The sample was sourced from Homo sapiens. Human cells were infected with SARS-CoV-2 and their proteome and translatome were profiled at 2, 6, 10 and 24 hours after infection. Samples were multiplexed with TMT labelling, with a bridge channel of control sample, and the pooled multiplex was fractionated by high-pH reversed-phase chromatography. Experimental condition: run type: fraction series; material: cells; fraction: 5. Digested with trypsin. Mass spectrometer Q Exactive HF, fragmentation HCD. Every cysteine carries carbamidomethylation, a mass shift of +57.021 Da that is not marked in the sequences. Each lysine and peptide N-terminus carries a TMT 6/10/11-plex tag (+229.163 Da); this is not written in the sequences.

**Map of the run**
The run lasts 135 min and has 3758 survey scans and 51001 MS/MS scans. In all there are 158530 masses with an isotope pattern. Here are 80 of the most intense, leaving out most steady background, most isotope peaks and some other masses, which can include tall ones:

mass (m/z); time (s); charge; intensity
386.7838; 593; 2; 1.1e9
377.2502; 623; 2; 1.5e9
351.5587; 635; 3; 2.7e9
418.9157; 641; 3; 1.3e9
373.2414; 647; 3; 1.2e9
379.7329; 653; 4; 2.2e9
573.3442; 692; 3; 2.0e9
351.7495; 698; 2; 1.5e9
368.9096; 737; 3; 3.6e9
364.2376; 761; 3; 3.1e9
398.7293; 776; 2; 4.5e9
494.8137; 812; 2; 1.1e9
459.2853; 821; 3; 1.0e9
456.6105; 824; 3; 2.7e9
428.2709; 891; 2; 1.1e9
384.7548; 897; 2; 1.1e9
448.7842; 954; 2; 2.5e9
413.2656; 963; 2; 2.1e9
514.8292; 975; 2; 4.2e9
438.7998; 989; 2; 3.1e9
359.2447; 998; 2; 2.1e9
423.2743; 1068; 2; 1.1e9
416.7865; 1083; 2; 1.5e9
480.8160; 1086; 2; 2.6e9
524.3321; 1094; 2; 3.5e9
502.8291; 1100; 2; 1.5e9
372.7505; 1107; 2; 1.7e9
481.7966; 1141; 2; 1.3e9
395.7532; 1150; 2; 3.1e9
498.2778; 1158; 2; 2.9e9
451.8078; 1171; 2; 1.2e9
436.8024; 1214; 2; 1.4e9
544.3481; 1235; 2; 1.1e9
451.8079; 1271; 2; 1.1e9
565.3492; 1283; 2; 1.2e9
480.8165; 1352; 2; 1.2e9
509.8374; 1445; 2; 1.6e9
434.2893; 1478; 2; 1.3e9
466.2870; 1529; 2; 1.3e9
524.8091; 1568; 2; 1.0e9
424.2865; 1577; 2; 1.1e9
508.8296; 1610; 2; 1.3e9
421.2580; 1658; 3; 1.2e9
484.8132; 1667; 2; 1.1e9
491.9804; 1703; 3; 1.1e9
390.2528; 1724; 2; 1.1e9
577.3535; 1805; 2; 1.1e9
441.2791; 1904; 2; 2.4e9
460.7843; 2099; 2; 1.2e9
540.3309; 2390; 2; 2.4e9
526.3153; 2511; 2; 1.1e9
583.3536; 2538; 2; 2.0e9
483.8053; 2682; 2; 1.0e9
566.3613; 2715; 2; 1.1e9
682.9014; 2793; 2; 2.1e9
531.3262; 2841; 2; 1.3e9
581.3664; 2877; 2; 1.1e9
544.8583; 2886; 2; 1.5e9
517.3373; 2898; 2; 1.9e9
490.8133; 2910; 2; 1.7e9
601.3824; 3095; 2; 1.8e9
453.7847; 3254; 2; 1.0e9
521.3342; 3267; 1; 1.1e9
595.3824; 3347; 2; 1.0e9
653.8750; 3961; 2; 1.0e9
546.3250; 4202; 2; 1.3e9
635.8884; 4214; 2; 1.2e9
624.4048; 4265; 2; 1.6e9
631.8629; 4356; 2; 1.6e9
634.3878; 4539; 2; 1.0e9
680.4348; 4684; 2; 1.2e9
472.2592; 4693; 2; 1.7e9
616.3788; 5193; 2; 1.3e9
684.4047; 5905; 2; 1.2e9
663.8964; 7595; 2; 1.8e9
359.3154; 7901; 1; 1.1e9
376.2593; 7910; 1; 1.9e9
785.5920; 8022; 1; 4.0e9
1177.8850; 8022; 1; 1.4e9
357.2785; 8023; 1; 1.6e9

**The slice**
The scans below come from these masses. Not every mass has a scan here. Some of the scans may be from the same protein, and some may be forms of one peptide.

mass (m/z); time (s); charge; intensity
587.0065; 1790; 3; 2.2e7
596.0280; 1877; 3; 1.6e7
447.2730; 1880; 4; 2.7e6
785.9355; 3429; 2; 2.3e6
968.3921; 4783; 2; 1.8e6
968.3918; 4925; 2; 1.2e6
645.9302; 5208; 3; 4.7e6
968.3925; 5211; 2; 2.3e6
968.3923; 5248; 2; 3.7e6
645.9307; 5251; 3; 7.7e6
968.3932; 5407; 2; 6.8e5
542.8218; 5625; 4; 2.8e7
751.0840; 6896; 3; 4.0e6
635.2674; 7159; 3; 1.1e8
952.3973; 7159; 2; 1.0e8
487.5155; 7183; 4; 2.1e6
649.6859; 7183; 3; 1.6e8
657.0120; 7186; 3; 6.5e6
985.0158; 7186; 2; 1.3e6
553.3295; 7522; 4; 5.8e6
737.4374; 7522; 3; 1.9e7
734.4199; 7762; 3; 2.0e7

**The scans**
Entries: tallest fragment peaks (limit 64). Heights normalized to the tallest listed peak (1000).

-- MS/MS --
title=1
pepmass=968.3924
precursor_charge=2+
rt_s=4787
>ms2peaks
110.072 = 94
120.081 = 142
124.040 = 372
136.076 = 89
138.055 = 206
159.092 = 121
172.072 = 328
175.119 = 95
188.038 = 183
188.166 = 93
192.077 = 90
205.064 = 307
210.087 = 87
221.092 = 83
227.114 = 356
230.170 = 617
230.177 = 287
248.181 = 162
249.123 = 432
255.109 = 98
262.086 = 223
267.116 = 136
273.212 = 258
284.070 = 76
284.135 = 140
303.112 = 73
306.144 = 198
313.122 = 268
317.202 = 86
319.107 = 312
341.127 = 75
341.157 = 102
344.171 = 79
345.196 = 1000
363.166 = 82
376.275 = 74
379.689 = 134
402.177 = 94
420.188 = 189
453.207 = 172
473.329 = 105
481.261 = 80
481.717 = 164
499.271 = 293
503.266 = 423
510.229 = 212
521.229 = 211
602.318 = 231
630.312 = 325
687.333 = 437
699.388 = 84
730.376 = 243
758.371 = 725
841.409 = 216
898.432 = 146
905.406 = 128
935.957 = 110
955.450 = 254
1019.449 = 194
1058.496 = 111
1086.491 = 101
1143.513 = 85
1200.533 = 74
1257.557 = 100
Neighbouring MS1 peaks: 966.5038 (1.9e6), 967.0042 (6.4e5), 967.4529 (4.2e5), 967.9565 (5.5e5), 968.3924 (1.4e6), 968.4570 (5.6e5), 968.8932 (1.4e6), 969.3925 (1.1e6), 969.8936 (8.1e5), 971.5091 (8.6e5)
Peaks accounted for: immonium F (120.081), internal GGG (172.072), tag ion (230.170), y2-64 (249.123), internal M[Oxidation]GG (262.086), internal GGMG (303.112), y3-64 (306.144), y2 (313.122), a1 (317.202), internal GGGM[Oxidation] (319.107), b1 (345.196), y4-64 (363.166), y5-64 (420.188), b3-18 (481.261), b3 (499.271), a4 (602.318), b4 (630.312), b5 (687.333), a6 (730.376), b6 (758.371), b7-64 (841.409), b8-64 (898.432), b7 (905.406), b9-64 (955.450), b9 (1019.449), b10-64 (1086.491), b11-64 (1143.513), b12-64 (1200.533), b13-64 (1257.557)
Sequence: DPGMGAM[Oxidation]GGMGGGMGGGM[Oxidation]F (confidence 80%); alternatively DPGMGAM[Oxidation]GGM[Oxidation]GGGMGGGMF (confidence 5%); alternatively another sequence or form (confidence 15%)
The peaks do not settle the modification site.
Protein: 60 kDa heat shock protein, mitochondrial (HSPD1, P10809)

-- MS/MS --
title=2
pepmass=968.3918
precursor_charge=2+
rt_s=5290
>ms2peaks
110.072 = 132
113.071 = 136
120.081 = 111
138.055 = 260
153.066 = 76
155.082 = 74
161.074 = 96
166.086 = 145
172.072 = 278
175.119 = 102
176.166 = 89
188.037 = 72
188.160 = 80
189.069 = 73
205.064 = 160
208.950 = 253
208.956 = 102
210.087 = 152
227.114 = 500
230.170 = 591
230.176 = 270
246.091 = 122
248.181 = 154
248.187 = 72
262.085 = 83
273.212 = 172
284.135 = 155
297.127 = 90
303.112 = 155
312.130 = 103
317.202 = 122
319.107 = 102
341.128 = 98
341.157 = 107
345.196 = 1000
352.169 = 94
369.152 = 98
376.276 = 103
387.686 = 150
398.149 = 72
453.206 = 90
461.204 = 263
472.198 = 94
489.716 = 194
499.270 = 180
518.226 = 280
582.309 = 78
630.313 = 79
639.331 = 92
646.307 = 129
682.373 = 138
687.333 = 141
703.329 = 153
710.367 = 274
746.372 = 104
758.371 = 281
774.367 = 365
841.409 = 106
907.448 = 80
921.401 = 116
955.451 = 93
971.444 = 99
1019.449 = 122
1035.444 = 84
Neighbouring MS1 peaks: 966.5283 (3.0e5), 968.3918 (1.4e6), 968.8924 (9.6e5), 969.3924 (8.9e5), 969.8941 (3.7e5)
Peaks accounted for: immonium F (120.081), y1 (166.086), internal GGG (172.072), tag ion (230.170), internal GGM (246.091), internal GM[Oxidation]G (262.085), y2 (297.127), internal GGMG (303.112), a1 (317.202), b1 (345.196), b3 (499.270), b4-64 (582.309), b5-64 (639.331), b4 (646.307), b5 (703.329), b6-64 (710.367), a6 (746.372), b6 (774.367), b7 (921.401), b9-64 (971.444), b9 (1035.444)
Sequence: DPGM[Oxidation]GAM[Oxidation]GGMGGGMGGGMF (confidence 98%)
Protein: 60 kDa heat shock protein, mitochondrial (HSPD1, P10809)

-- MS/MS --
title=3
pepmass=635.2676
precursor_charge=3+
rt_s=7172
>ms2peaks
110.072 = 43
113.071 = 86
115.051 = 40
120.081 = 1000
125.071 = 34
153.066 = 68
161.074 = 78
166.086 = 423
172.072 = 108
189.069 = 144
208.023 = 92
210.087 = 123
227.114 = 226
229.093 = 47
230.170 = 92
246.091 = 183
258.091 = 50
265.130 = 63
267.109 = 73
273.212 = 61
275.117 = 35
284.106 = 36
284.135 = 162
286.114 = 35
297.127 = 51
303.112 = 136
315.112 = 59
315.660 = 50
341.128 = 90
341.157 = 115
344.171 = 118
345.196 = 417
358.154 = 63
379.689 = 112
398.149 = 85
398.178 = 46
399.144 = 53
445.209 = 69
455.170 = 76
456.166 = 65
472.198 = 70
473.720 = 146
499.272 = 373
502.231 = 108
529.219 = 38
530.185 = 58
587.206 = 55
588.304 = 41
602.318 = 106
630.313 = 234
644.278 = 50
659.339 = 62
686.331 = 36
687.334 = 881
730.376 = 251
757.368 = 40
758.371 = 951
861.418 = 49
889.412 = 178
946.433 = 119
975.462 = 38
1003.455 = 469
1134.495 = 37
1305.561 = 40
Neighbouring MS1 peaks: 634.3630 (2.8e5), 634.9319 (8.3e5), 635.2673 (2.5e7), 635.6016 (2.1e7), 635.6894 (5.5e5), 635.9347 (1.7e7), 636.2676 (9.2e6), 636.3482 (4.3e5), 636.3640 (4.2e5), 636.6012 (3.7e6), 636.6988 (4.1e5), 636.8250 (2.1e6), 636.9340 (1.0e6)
Against scan 2, this peptide measures about 31.99 Da lighter. Shared peaks include that scan's b1, b3, y1 and y2. Shifted by that mass: scan 2's b7 to 889.412, b9 to 1003.455.
Peaks accounted for: internal GG (115.051), immonium F (120.081), internal GM-28 (161.074), y1 (166.086), internal GGG (172.072), internal GM (189.069), tag ion (230.170), internal GMG (246.091), y2 (297.127), internal GGMG (303.112), b1 (345.196), b3 (499.272), a4 (602.318), b4 (630.313), a5 (659.339), b5 (687.334), a6 (730.376), b6 (758.371), a7 (861.418), b7 (889.412), b8 (946.433), a9 (975.462), b9 (1003.455), b10 (1134.495), b13 (1305.561)
Sequence: DPGMGAMGGMGGGMGGGMF (confidence 99%)
Protein: 60 kDa heat shock protein, mitochondrial (HSPD1, P10809)

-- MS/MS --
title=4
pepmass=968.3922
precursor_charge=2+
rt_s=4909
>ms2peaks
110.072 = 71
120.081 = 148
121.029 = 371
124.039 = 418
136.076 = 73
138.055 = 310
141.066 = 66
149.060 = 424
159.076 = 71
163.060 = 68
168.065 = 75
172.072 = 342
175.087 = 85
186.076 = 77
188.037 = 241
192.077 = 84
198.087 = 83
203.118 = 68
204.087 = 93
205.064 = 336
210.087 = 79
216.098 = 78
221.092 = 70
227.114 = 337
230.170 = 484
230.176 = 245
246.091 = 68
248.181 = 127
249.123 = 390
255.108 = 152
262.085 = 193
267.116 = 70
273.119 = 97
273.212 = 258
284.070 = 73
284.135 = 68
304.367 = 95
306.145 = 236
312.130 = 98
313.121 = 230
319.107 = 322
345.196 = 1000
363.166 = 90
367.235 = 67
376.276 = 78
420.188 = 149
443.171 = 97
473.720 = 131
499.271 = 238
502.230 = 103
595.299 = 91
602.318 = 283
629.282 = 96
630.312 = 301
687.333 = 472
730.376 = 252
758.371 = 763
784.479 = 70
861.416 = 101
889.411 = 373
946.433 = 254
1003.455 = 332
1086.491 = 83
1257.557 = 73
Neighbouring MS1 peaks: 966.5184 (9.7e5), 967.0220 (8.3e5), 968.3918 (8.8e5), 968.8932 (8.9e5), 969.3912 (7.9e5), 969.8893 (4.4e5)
Relative to scan 3, the neutral mass is about 31.99 Da heavier. Shared peaks include that scan's b1, b3, b4, b5, b6, b7, b8 and b9.
Peaks accounted for: immonium F (120.081), internal GGG (172.072), tag ion (230.170), internal GMG (246.091), y2-64 (249.123), internal GGM[Oxidation] (262.085), y3-64 (306.145), y2 (313.121), internal GGM[Oxidation]G (319.107), b1 (345.196), y4-64 (363.166), y5-64 (420.188), b3 (499.271), a4 (602.318), b4 (630.312), b5 (687.333), a6 (730.376), b6 (758.371), a7 (861.416), b7 (889.411), b8 (946.433), b9 (1003.455), b10-64 (1086.491), b13-64 (1257.557)
Sequence: DPGMGAMGGM[Oxidation]GGGMGGGM[Oxidation]F (confidence 60%); alternatively DPGMGAMGGMGGGM[Oxidation]GGGM[Oxidation]F (confidence 35%)
The peaks do not settle the modification site.
Protein: 60 kDa heat shock protein, mitochondrial (HSPD1, P10809)

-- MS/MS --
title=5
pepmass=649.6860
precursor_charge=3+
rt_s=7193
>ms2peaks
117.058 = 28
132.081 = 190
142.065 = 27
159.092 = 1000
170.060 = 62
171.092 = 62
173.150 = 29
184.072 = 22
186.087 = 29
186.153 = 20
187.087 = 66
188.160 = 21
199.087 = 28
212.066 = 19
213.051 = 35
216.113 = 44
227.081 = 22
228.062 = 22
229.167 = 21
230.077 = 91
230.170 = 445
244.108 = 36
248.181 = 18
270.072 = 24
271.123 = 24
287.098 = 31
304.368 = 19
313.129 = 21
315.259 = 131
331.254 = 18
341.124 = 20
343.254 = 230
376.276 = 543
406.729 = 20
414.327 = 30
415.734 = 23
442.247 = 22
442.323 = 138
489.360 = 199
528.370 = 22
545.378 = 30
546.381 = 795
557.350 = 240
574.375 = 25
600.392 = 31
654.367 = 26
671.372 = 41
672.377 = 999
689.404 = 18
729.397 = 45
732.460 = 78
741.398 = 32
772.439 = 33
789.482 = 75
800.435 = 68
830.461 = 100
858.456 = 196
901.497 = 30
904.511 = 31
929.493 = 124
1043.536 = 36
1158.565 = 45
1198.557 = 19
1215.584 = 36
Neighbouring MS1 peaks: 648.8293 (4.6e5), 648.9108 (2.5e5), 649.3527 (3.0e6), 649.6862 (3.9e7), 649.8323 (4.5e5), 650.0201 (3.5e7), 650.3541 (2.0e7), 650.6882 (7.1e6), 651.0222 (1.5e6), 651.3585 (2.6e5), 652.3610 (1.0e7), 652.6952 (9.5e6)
Peaks accounted for: immonium W (159.092), internal AN (186.087), internal GW-28 (216.113), internal ND (230.077), tag ion (230.170), internal GW (244.108), internal NDG (287.098), a1 (315.259), b1 (343.254), y1 (376.276), a2 (414.327), b2 (442.323), y2 (489.360), y3-18 (528.370), y3 (546.381), b3 (557.350), b4-18 (654.367), b4 (672.377), y4 (732.460), y5 (789.482), a5 (830.461), b5 (858.456), a6 (901.497), y6 (904.511), b6 (929.493), b7 (1043.536), b8 (1158.565), b9-17 (1198.557), b9 (1215.584)
Sequence: IVDDWANDGWGLK (confidence 99%)
Protein: Calnexin (CANX, P27824)

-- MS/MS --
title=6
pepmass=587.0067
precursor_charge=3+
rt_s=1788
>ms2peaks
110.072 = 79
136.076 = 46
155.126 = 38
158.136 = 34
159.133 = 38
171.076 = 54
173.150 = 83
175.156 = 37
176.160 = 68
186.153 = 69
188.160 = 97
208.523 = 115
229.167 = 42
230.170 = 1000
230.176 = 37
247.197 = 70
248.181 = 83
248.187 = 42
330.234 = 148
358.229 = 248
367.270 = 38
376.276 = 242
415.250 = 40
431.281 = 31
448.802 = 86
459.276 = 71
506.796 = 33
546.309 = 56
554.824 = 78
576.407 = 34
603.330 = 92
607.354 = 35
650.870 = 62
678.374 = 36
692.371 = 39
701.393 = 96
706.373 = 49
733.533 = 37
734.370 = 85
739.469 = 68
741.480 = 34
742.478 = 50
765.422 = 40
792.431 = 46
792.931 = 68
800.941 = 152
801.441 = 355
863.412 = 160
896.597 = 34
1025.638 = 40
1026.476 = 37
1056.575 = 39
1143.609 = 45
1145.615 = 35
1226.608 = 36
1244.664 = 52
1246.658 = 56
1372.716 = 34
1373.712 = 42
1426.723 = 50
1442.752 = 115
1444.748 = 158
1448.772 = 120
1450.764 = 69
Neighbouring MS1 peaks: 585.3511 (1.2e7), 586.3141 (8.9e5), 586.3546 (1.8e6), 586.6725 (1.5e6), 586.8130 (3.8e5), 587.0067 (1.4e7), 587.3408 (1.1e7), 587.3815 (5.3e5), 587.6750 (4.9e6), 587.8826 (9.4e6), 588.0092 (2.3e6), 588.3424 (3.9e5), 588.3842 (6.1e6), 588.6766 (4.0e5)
Peaks accounted for: immonium Y (136.076), tag ion (230.170), a1 (330.234), b1 (358.229), y2^2 (367.270), y1 (376.276), a2 (431.281), y3^2 (448.802), b2 (459.276), b3 (546.309), b4 (603.330), y6^2 (607.354), y7^2 (650.870), b8^2 (692.371), y8^2 (701.393), a5 (706.373), y2 (733.533), b5 (734.370), b6 (863.412), y3 (896.597), y4 (1025.638), b7 (1026.476)
Sequence: QTSGMEYKK (confidence 99%)
Protein: Calnexin (CANX, P27824)

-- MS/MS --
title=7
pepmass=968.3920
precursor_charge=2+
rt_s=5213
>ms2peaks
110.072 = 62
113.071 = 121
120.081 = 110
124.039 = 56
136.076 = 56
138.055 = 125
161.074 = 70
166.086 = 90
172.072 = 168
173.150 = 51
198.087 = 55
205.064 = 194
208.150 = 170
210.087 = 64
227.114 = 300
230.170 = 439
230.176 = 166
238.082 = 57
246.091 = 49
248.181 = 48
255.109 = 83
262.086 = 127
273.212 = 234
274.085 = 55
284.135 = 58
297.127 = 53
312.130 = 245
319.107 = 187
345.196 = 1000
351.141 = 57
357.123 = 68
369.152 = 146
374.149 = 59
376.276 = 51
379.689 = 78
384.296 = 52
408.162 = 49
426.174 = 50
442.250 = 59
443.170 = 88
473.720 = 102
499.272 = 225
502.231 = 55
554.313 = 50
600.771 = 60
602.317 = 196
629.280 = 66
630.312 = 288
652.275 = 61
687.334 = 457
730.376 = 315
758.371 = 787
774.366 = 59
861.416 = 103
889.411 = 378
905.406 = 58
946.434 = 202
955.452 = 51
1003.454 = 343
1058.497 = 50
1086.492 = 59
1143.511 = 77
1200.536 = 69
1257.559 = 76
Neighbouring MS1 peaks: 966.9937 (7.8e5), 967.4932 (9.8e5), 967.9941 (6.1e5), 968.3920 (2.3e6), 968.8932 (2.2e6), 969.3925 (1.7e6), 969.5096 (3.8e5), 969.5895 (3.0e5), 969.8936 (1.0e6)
Same precursor as scan 2. A modification may sit on another residue here, which would move the fragments between the two sites. Shared peaks include that scan's b1, b3, y1 and y2.
Peaks accounted for: immonium F (120.081), y1 (166.086), internal GGG (172.072), internal GM[Oxidation] (205.064), tag ion (230.170), internal GMG (246.091), internal GGM[Oxidation] (262.086), y2 (297.127), internal GGM[Oxidation]G (319.107), b1 (345.196), b2 (442.250), b3 (499.272), a4 (602.317), b4 (630.312), b5 (687.334), a6 (730.376), b6 (758.371), a7 (861.416), b7 (889.411), b8 (946.434), b9 (1003.454), b10-64 (1086.492), b11-64 (1143.511), b12-64 (1200.536), b13-64 (1257.559)
Sequence: DPGMGAMGGM[Oxidation]GGGM[Oxidation]GGGMF (confidence 85%); alternatively DPGMGAMGGM[Oxidation]GGGMGGGM[Oxidation]F (confidence 5%)
The peaks do not settle the modification site.
Protein: 60 kDa heat shock protein, mitochondrial (HSPD1, P10809)

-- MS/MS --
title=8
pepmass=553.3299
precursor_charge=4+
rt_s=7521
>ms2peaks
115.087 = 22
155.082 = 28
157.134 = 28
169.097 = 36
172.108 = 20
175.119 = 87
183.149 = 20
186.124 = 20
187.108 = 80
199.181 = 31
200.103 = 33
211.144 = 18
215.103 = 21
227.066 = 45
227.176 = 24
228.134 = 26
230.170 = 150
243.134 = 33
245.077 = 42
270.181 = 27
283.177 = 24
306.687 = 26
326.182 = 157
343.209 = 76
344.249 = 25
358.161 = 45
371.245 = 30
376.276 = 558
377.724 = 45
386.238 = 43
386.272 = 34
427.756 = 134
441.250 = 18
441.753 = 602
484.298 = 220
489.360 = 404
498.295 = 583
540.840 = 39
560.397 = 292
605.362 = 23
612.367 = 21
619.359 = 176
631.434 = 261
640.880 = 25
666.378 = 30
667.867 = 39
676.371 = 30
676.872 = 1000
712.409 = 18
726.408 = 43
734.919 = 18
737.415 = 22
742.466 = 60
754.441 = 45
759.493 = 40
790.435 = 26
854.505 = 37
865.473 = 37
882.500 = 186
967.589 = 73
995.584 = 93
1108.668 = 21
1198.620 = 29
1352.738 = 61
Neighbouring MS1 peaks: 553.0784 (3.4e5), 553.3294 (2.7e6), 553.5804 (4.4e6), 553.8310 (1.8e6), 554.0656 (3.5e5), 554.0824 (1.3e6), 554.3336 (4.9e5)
Peaks accounted for: internal AQ-28 (172.108), internal DV-28 (187.108), internal LL-28 (199.181), internal AQ (200.103), internal DV (215.103), internal ED-18 (227.066), internal LL (227.176), internal VQ (228.134), tag ion (230.170), internal LE (243.134), internal ED (245.077), b3^2 (306.687), internal LED (358.161), y1 (376.276), b5^2 (377.724), b1 (386.272), b6^2 (441.753), y2 (489.360), b7^2 (498.295), y3 (560.397), b3 (612.367), b9^2 (619.359), y4 (631.434), b4-17 (666.378), b10-18^2 (667.867), b10^2 (676.872), b11^2 (726.408), b5-17 (737.415), y5-17 (742.466), b5 (754.441), y5 (759.493), b12^2 (790.435), a6 (854.505), b6-17 (865.473), b6 (882.500), a7 (967.589), b7 (995.584), b8 (1108.668), b10 (1352.738)
Sequence: RPEAAQLLEDVQAALK (confidence 99%)
Protein: Cysteine--tRNA ligase, cytoplasmic (CARS1, P49589)

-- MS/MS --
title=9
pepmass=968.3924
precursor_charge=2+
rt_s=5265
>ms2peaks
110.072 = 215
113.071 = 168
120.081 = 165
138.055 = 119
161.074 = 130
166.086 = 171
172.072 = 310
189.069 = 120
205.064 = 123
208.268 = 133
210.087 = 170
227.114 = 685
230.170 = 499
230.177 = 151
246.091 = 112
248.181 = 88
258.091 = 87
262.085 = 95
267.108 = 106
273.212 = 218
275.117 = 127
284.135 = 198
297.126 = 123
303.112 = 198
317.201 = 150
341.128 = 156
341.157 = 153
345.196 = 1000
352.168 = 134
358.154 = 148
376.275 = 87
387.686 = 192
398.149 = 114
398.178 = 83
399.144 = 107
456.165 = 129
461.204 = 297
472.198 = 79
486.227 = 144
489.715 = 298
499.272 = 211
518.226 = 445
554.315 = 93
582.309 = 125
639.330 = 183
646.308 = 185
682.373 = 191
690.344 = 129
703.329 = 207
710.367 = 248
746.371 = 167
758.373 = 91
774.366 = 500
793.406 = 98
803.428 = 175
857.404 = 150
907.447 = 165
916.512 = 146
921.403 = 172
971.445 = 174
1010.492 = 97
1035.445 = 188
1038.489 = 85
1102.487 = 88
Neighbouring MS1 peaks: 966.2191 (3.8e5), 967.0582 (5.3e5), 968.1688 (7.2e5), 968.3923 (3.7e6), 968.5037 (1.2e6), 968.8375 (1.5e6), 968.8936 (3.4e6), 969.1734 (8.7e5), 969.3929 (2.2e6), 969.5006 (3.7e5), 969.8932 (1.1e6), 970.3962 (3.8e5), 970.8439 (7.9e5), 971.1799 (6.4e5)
The same precursor as scan 7. A modification may sit on another residue here, which would move the fragments between the two sites. Recurring here: that scan's b1, b3, y1 and y2.
Peaks accounted for: immonium F (120.081), y1 (166.086), internal GGG (172.072), tag ion (230.170), internal GGM (246.091), internal GM[Oxidation]G (262.085), y2 (297.126), internal GGMG (303.112), a1 (317.201), b1 (345.196), b3 (499.272), b4-64 (582.309), b5-64 (639.330), b4 (646.308), b5 (703.329), b6-64 (710.367), a6 (746.371), b6 (774.366), b7-64 (857.404), b7 (921.403), b9-64 (971.445), b9 (1035.445), b10-64 (1102.487)
Sequence: DPGM[Oxidation]GAM[Oxidation]GGMGGGMGGGMF (confidence 99%)
Protein: 60 kDa heat shock protein, mitochondrial (HSPD1, P10809)

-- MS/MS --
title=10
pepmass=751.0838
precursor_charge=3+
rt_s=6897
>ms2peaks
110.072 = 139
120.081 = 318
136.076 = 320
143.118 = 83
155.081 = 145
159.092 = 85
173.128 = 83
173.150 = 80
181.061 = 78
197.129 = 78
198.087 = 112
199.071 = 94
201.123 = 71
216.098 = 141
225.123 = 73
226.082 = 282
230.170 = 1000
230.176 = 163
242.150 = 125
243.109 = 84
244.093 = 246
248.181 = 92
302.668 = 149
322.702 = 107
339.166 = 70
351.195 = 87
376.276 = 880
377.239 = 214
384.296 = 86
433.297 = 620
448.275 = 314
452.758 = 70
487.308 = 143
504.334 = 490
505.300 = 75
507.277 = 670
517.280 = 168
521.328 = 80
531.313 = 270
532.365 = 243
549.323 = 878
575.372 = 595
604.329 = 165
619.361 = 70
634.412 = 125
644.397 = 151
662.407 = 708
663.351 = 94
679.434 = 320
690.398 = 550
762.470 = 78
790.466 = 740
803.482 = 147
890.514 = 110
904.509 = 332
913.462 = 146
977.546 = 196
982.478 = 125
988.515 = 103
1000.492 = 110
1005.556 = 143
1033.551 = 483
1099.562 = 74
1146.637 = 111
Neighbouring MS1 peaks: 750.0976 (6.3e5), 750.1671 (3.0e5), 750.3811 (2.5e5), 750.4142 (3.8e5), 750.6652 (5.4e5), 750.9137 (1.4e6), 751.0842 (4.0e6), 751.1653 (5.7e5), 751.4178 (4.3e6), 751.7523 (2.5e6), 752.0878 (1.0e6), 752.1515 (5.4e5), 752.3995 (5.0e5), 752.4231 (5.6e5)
Peaks accounted for: immonium F (120.081), internal SL-28 (173.128), internal QS-18 (198.087), internal SL (201.123), internal QS (216.098), internal NE-18 (226.082), tag ion (230.170), internal LQ (242.150), internal QN (243.109), internal NE (244.093), y1 (376.276), b1 (377.239), b2 (448.275), y2-17 (487.308), y2 (504.334), a3 (521.328), b3-18 (531.313), b3 (549.323), y3 (575.372), a4 (634.412), b4-18 (644.397), b4 (662.407), y4 (690.398), a5 (762.470), b5 (790.466), y5 (803.482), y6 (890.514), b6 (904.509), y7 (977.546), a7 (1005.556), b7 (1033.551), b8 (1146.637)
Sequence: FATLQNELQSSLDAQK (confidence 99%)
Protein: Solute carrier family 53 member 1 (XPR1, Q9UBH6)

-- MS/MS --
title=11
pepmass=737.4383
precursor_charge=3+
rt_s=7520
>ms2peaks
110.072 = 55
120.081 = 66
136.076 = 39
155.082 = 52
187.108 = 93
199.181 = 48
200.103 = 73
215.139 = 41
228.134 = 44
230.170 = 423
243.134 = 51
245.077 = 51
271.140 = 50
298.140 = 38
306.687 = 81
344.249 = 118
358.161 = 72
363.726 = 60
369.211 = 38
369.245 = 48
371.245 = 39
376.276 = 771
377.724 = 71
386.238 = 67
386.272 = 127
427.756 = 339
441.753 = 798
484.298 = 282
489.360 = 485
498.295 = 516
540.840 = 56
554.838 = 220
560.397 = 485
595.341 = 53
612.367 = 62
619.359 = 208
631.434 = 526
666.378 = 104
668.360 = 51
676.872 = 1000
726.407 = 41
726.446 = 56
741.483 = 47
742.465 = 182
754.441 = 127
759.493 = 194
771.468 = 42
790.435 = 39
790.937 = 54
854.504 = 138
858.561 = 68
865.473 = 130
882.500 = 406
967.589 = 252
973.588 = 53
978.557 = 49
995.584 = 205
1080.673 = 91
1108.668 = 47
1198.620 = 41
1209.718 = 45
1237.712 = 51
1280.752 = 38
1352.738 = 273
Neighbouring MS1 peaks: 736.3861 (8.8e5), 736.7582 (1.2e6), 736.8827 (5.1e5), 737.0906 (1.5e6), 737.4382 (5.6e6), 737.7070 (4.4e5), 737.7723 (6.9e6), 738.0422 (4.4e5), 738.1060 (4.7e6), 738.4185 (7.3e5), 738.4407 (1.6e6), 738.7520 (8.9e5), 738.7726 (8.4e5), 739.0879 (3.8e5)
Same neutral mass as scan 8, at another charge and at about the same time. Shared peaks include that scan's b10^2, b11^2, b12^2, y1, y2, y3, y4 and y5.
Peaks accounted for: internal AQ (200.103), internal LE-28 (215.139), internal VQ (228.134), tag ion (230.170), internal LE (243.134), internal ED (245.077), internal AAQ (271.140), internal PEA (298.140), b3^2 (306.687), internal LED (358.161), b5-17^2 (369.211), y1 (376.276), b5^2 (377.724), b1 (386.272), b6^2 (441.753), y2 (489.360), b7^2 (498.295), b8^2 (554.838), y3 (560.397), b3-17 (595.341), b3 (612.367), b9^2 (619.359), y4 (631.434), b4-17 (666.378), b10-17^2 (668.360), b10^2 (676.872), b11^2 (726.407), a5 (726.446), y5-17 (742.465), b5 (754.441), y5 (759.493), b12^2 (790.435), b12^2 isotope (790.937), a6 (854.504), y6 (858.561), b6-17 (865.473), b6 (882.500), a7 (967.589), y7 (973.588), b7-17 (978.557), b7 (995.584), a8 (1080.673), b8 (1108.668), a9 (1209.718), b9 (1237.712), b10 (1352.738)
Sequence: RPEAAQLLEDVQAALK (confidence 99%)
Protein: Cysteine--tRNA ligase, cytoplasmic (CARS1, P49589)

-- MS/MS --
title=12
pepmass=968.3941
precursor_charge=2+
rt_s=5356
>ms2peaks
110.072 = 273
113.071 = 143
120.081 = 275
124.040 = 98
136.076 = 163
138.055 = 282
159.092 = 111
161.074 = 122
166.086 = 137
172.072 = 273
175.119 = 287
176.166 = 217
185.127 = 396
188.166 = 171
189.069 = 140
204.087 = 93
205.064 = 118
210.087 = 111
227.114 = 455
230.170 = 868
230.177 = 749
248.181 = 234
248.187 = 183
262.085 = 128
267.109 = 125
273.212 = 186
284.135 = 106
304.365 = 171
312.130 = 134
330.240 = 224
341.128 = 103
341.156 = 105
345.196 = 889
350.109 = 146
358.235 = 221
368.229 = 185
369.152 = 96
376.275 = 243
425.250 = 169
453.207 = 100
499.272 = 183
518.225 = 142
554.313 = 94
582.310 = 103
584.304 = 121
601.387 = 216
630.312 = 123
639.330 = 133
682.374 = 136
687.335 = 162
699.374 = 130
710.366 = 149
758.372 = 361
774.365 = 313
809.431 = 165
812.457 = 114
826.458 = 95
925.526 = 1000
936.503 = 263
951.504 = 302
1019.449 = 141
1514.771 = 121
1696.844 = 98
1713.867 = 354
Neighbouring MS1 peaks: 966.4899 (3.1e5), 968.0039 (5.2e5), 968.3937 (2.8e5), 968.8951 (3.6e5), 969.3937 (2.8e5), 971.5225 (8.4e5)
Peaks accounted for: immonium F (120.081), y1 (166.086), tag ion (230.170), b1 (345.196), b3 (499.272), b4 (630.312), b5 (687.335), b6 (758.372), b9 (1019.449)
Sequence: DPGMGAM[Oxidation]GGM[Oxidation]GGGMGGGMF (confidence 35%); alternatively DPGMGAM[Oxidation]GGMGGGM[Oxidation]GGGMF (confidence 25%); alternatively DPGMGAM[Oxidation]GGMGGGMGGGM[Oxidation]F (confidence 25%)
The peaks do not settle the modification site.
Protein: 60 kDa heat shock protein, mitochondrial (HSPD1, P10809)

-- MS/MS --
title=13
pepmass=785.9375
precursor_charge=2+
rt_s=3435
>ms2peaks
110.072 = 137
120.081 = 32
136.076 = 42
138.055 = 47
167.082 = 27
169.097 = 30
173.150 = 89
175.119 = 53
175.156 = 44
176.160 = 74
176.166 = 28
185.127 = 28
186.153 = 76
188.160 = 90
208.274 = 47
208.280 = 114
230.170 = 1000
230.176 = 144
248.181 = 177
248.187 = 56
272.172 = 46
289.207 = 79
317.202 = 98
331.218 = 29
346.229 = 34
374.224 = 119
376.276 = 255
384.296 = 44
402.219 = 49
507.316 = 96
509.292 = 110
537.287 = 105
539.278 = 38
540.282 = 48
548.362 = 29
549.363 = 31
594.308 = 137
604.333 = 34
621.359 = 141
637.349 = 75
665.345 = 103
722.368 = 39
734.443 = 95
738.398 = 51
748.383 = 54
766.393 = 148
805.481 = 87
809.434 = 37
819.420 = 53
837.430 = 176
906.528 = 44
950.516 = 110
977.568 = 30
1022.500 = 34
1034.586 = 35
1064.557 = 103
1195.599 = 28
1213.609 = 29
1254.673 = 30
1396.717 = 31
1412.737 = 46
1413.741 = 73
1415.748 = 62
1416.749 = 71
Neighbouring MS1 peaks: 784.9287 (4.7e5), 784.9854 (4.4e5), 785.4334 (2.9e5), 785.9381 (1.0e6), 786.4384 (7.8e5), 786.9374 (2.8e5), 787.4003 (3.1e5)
Peaks accounted for: immonium Y (136.076), internal AL (185.127), tag ion (230.170), a1 (289.207), b1 (317.202), a2 (346.229), b2 (374.224), y1 (376.276), y2 (507.316), a3 (509.292), b3 (537.287), b4 (594.308), y3-17 (604.333), y3 (621.359), a5 (637.349), b5 (665.345), y4 (734.443), a6 (738.398), b6-18 (748.383), b6 (766.393), y5 (805.481), a7 (809.434), b7-18 (819.420), b7 (837.430), y6 (906.528), b8 (950.516), y7 (977.568), y8 (1034.586), b9 (1064.557), b10 (1195.599), y10 (1254.673)
Sequence: SGYGATALNMK (confidence 99%)
Protein: NAD(P)H oxidoreductase RTN4IP1, mitochondrial (RTN4IP1, Q8WWV3)

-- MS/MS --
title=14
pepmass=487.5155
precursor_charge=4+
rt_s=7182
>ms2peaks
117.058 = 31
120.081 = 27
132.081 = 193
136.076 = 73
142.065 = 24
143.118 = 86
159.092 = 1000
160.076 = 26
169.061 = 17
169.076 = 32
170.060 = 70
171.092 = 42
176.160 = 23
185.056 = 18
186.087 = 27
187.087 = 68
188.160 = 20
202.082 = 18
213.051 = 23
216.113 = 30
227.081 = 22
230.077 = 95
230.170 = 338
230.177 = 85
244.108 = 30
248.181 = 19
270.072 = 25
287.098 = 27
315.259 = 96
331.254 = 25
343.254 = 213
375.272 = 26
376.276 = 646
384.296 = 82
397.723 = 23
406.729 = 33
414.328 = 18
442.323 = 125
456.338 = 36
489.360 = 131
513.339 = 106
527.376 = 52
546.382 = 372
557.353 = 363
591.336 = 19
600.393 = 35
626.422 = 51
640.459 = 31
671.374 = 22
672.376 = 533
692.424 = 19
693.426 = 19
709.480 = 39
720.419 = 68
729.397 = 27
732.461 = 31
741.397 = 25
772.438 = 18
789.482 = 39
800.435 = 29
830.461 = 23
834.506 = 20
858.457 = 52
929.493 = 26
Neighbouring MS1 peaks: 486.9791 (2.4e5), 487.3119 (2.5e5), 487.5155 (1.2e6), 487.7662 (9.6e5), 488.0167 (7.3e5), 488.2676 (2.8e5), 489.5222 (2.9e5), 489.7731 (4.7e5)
The same neutral mass as scan 5, in a different charge state and at about the same time. The peaks in common include that scan's b4, b5, b6, y1, y2, y3, y4 and y5.
Peaks accounted for: immonium W (159.092), internal AN (186.087), internal ND-28 (202.082), internal GW-28 (216.113), internal ND (230.077), tag ion (230.170), internal GW (244.108), internal NDG (287.098), a1 (315.259), b1 (343.254), y1 (376.276), a2 (414.328), b2 (442.323), y2 (489.360), y3 (546.382), b3 (557.353), b4 (672.376), y4 (732.461), y5 (789.482), a5 (830.461), b5 (858.457), b6 (929.493)
Sequence: IVDDWANDGWGLK (confidence 99%)
Protein: Calnexin (CANX, P27824)

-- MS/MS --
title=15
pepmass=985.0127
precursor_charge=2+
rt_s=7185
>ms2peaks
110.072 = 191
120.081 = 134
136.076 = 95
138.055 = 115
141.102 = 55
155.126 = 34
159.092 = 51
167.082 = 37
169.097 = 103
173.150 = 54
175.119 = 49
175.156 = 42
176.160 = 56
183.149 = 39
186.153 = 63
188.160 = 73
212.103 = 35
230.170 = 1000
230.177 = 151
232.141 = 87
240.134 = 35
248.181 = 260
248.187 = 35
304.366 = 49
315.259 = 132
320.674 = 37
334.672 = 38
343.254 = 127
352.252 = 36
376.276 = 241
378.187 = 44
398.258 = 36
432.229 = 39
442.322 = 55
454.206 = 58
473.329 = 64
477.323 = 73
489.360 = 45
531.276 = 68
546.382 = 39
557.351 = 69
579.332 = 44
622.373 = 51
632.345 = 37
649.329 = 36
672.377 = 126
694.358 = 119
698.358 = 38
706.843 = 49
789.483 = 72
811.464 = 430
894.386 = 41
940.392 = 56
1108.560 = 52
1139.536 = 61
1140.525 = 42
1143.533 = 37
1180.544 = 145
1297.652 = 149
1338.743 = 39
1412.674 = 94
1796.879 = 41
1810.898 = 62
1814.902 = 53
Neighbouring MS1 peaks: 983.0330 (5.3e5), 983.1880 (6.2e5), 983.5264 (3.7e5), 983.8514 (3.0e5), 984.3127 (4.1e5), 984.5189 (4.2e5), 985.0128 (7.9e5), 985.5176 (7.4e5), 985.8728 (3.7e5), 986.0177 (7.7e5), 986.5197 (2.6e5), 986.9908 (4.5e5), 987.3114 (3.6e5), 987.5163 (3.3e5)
Compared with scan 5, the neutral mass is about 21.97 Da heavier. Shared peaks include scan 5's b1, b2, b3, b4, y1, y2, y3 and y5. Shifted by that mass: that scan's b8 to 1180.544.
Peaks accounted for: immonium W (159.092), tag ion (230.170), a1 (315.259), b1 (343.254), y1 (376.276), b2 (442.322), y2 (489.360), y3 (546.382), b3 (557.351), y9^2 (649.329), b4 (672.377), y10^2 (706.843), y5 (789.483), b8 (1180.544), y9 (1297.652), y10 (1412.674)
Sequence: IVDDWANDGWGLK with a sodium ion in place of a proton (+21.982 Da); the site is not settled (confidence 90%)
Protein: Calnexin (CANX, P27824)

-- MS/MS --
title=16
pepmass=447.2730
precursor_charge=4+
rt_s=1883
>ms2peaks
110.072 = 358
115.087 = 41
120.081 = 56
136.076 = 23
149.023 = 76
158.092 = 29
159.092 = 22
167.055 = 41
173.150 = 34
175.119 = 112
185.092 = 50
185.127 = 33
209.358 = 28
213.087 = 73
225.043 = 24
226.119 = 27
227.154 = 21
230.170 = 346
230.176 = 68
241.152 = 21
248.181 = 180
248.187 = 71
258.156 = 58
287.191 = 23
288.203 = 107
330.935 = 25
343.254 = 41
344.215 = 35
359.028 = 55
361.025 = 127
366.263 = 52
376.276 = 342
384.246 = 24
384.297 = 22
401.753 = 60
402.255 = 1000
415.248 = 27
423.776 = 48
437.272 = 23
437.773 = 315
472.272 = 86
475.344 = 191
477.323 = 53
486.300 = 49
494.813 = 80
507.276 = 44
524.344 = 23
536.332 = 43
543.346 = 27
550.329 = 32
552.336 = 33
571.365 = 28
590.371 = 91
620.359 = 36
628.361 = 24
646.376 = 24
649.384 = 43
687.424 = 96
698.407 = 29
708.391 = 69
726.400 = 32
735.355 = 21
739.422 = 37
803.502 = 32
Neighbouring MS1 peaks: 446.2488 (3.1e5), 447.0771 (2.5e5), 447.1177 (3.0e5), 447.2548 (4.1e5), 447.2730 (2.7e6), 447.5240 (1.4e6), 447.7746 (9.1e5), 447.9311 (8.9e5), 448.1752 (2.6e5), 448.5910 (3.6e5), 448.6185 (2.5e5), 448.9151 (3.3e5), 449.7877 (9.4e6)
Peaks accounted for: internal PD-28 (185.092), internal PD (213.087), internal PQ (226.119), tag ion (230.170), y4^2 (344.215), y1 (376.276), b3^2 (402.255), b4^2 (437.773), y2 (475.344), b5^2 (486.300), b6^2 (550.329), y3 (590.371), y4 (687.424), b3 (803.502)
Sequence: KTDAPQPDVK (confidence 99%)
Protein: Calnexin (CANX, P27824)

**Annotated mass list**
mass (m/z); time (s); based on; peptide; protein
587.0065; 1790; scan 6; QTSGMEYKK; CANX
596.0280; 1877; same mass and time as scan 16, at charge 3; KTDAPQPDVK; CANX
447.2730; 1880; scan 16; KTDAPQPDVK; CANX
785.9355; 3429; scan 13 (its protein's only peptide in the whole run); SGYGATALNMK; RTN4IP1 (rests on one peptide)
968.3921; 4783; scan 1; DPGMGAM[Oxidation]GGMGGGMGGGM[Oxidation]F (site uncertain); HSPD1
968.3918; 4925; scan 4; DPGMGAMGGM[Oxidation]GGGMGGGM[Oxidation]F (site uncertain); HSPD1
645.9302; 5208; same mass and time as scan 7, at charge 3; DPGMGAMGGM[Oxidation]GGGM[Oxidation]GGGMF (site uncertain); HSPD1
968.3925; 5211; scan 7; DPGMGAMGGM[Oxidation]GGGM[Oxidation]GGGMF (site uncertain); HSPD1
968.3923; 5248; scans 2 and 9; DPGM[Oxidation]GAM[Oxidation]GGMGGGMGGGMF; HSPD1
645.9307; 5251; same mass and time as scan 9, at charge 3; DPGM[Oxidation]GAM[Oxidation]GGMGGGMGGGMF; HSPD1
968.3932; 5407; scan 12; DPGMGAM[Oxidation]GGM[Oxidation]GGGMGGGMF (site uncertain); HSPD1
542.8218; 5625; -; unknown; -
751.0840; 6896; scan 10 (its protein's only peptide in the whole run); FATLQNELQSSLDAQK; XPR1 (rests on one peptide)
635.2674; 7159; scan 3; DPGMGAMGGMGGGMGGGMF; HSPD1
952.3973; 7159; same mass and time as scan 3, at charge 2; DPGMGAMGGMGGGMGGGMF; HSPD1
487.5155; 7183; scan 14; IVDDWANDGWGLK; CANX
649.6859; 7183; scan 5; IVDDWANDGWGLK; CANX
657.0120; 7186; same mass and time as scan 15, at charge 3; IVDDWANDGWGLK with a sodium ion in place of a proton (+21.982 Da); the site is not settled; CANX
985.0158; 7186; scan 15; IVDDWANDGWGLK plus a sodium ion in place of a proton (+21.982 Da), site not determined; CANX
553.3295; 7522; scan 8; RPEAAQLLEDVQAALK; CARS1
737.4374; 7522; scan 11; RPEAAQLLEDVQAALK; CARS1
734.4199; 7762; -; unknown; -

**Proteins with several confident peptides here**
- Scans 5, 6, 14, 15 and 16: 3 peptides of Calnexin (CANX, P27824). These scans cover residues 446-458 and 508-525 of its 592 residues.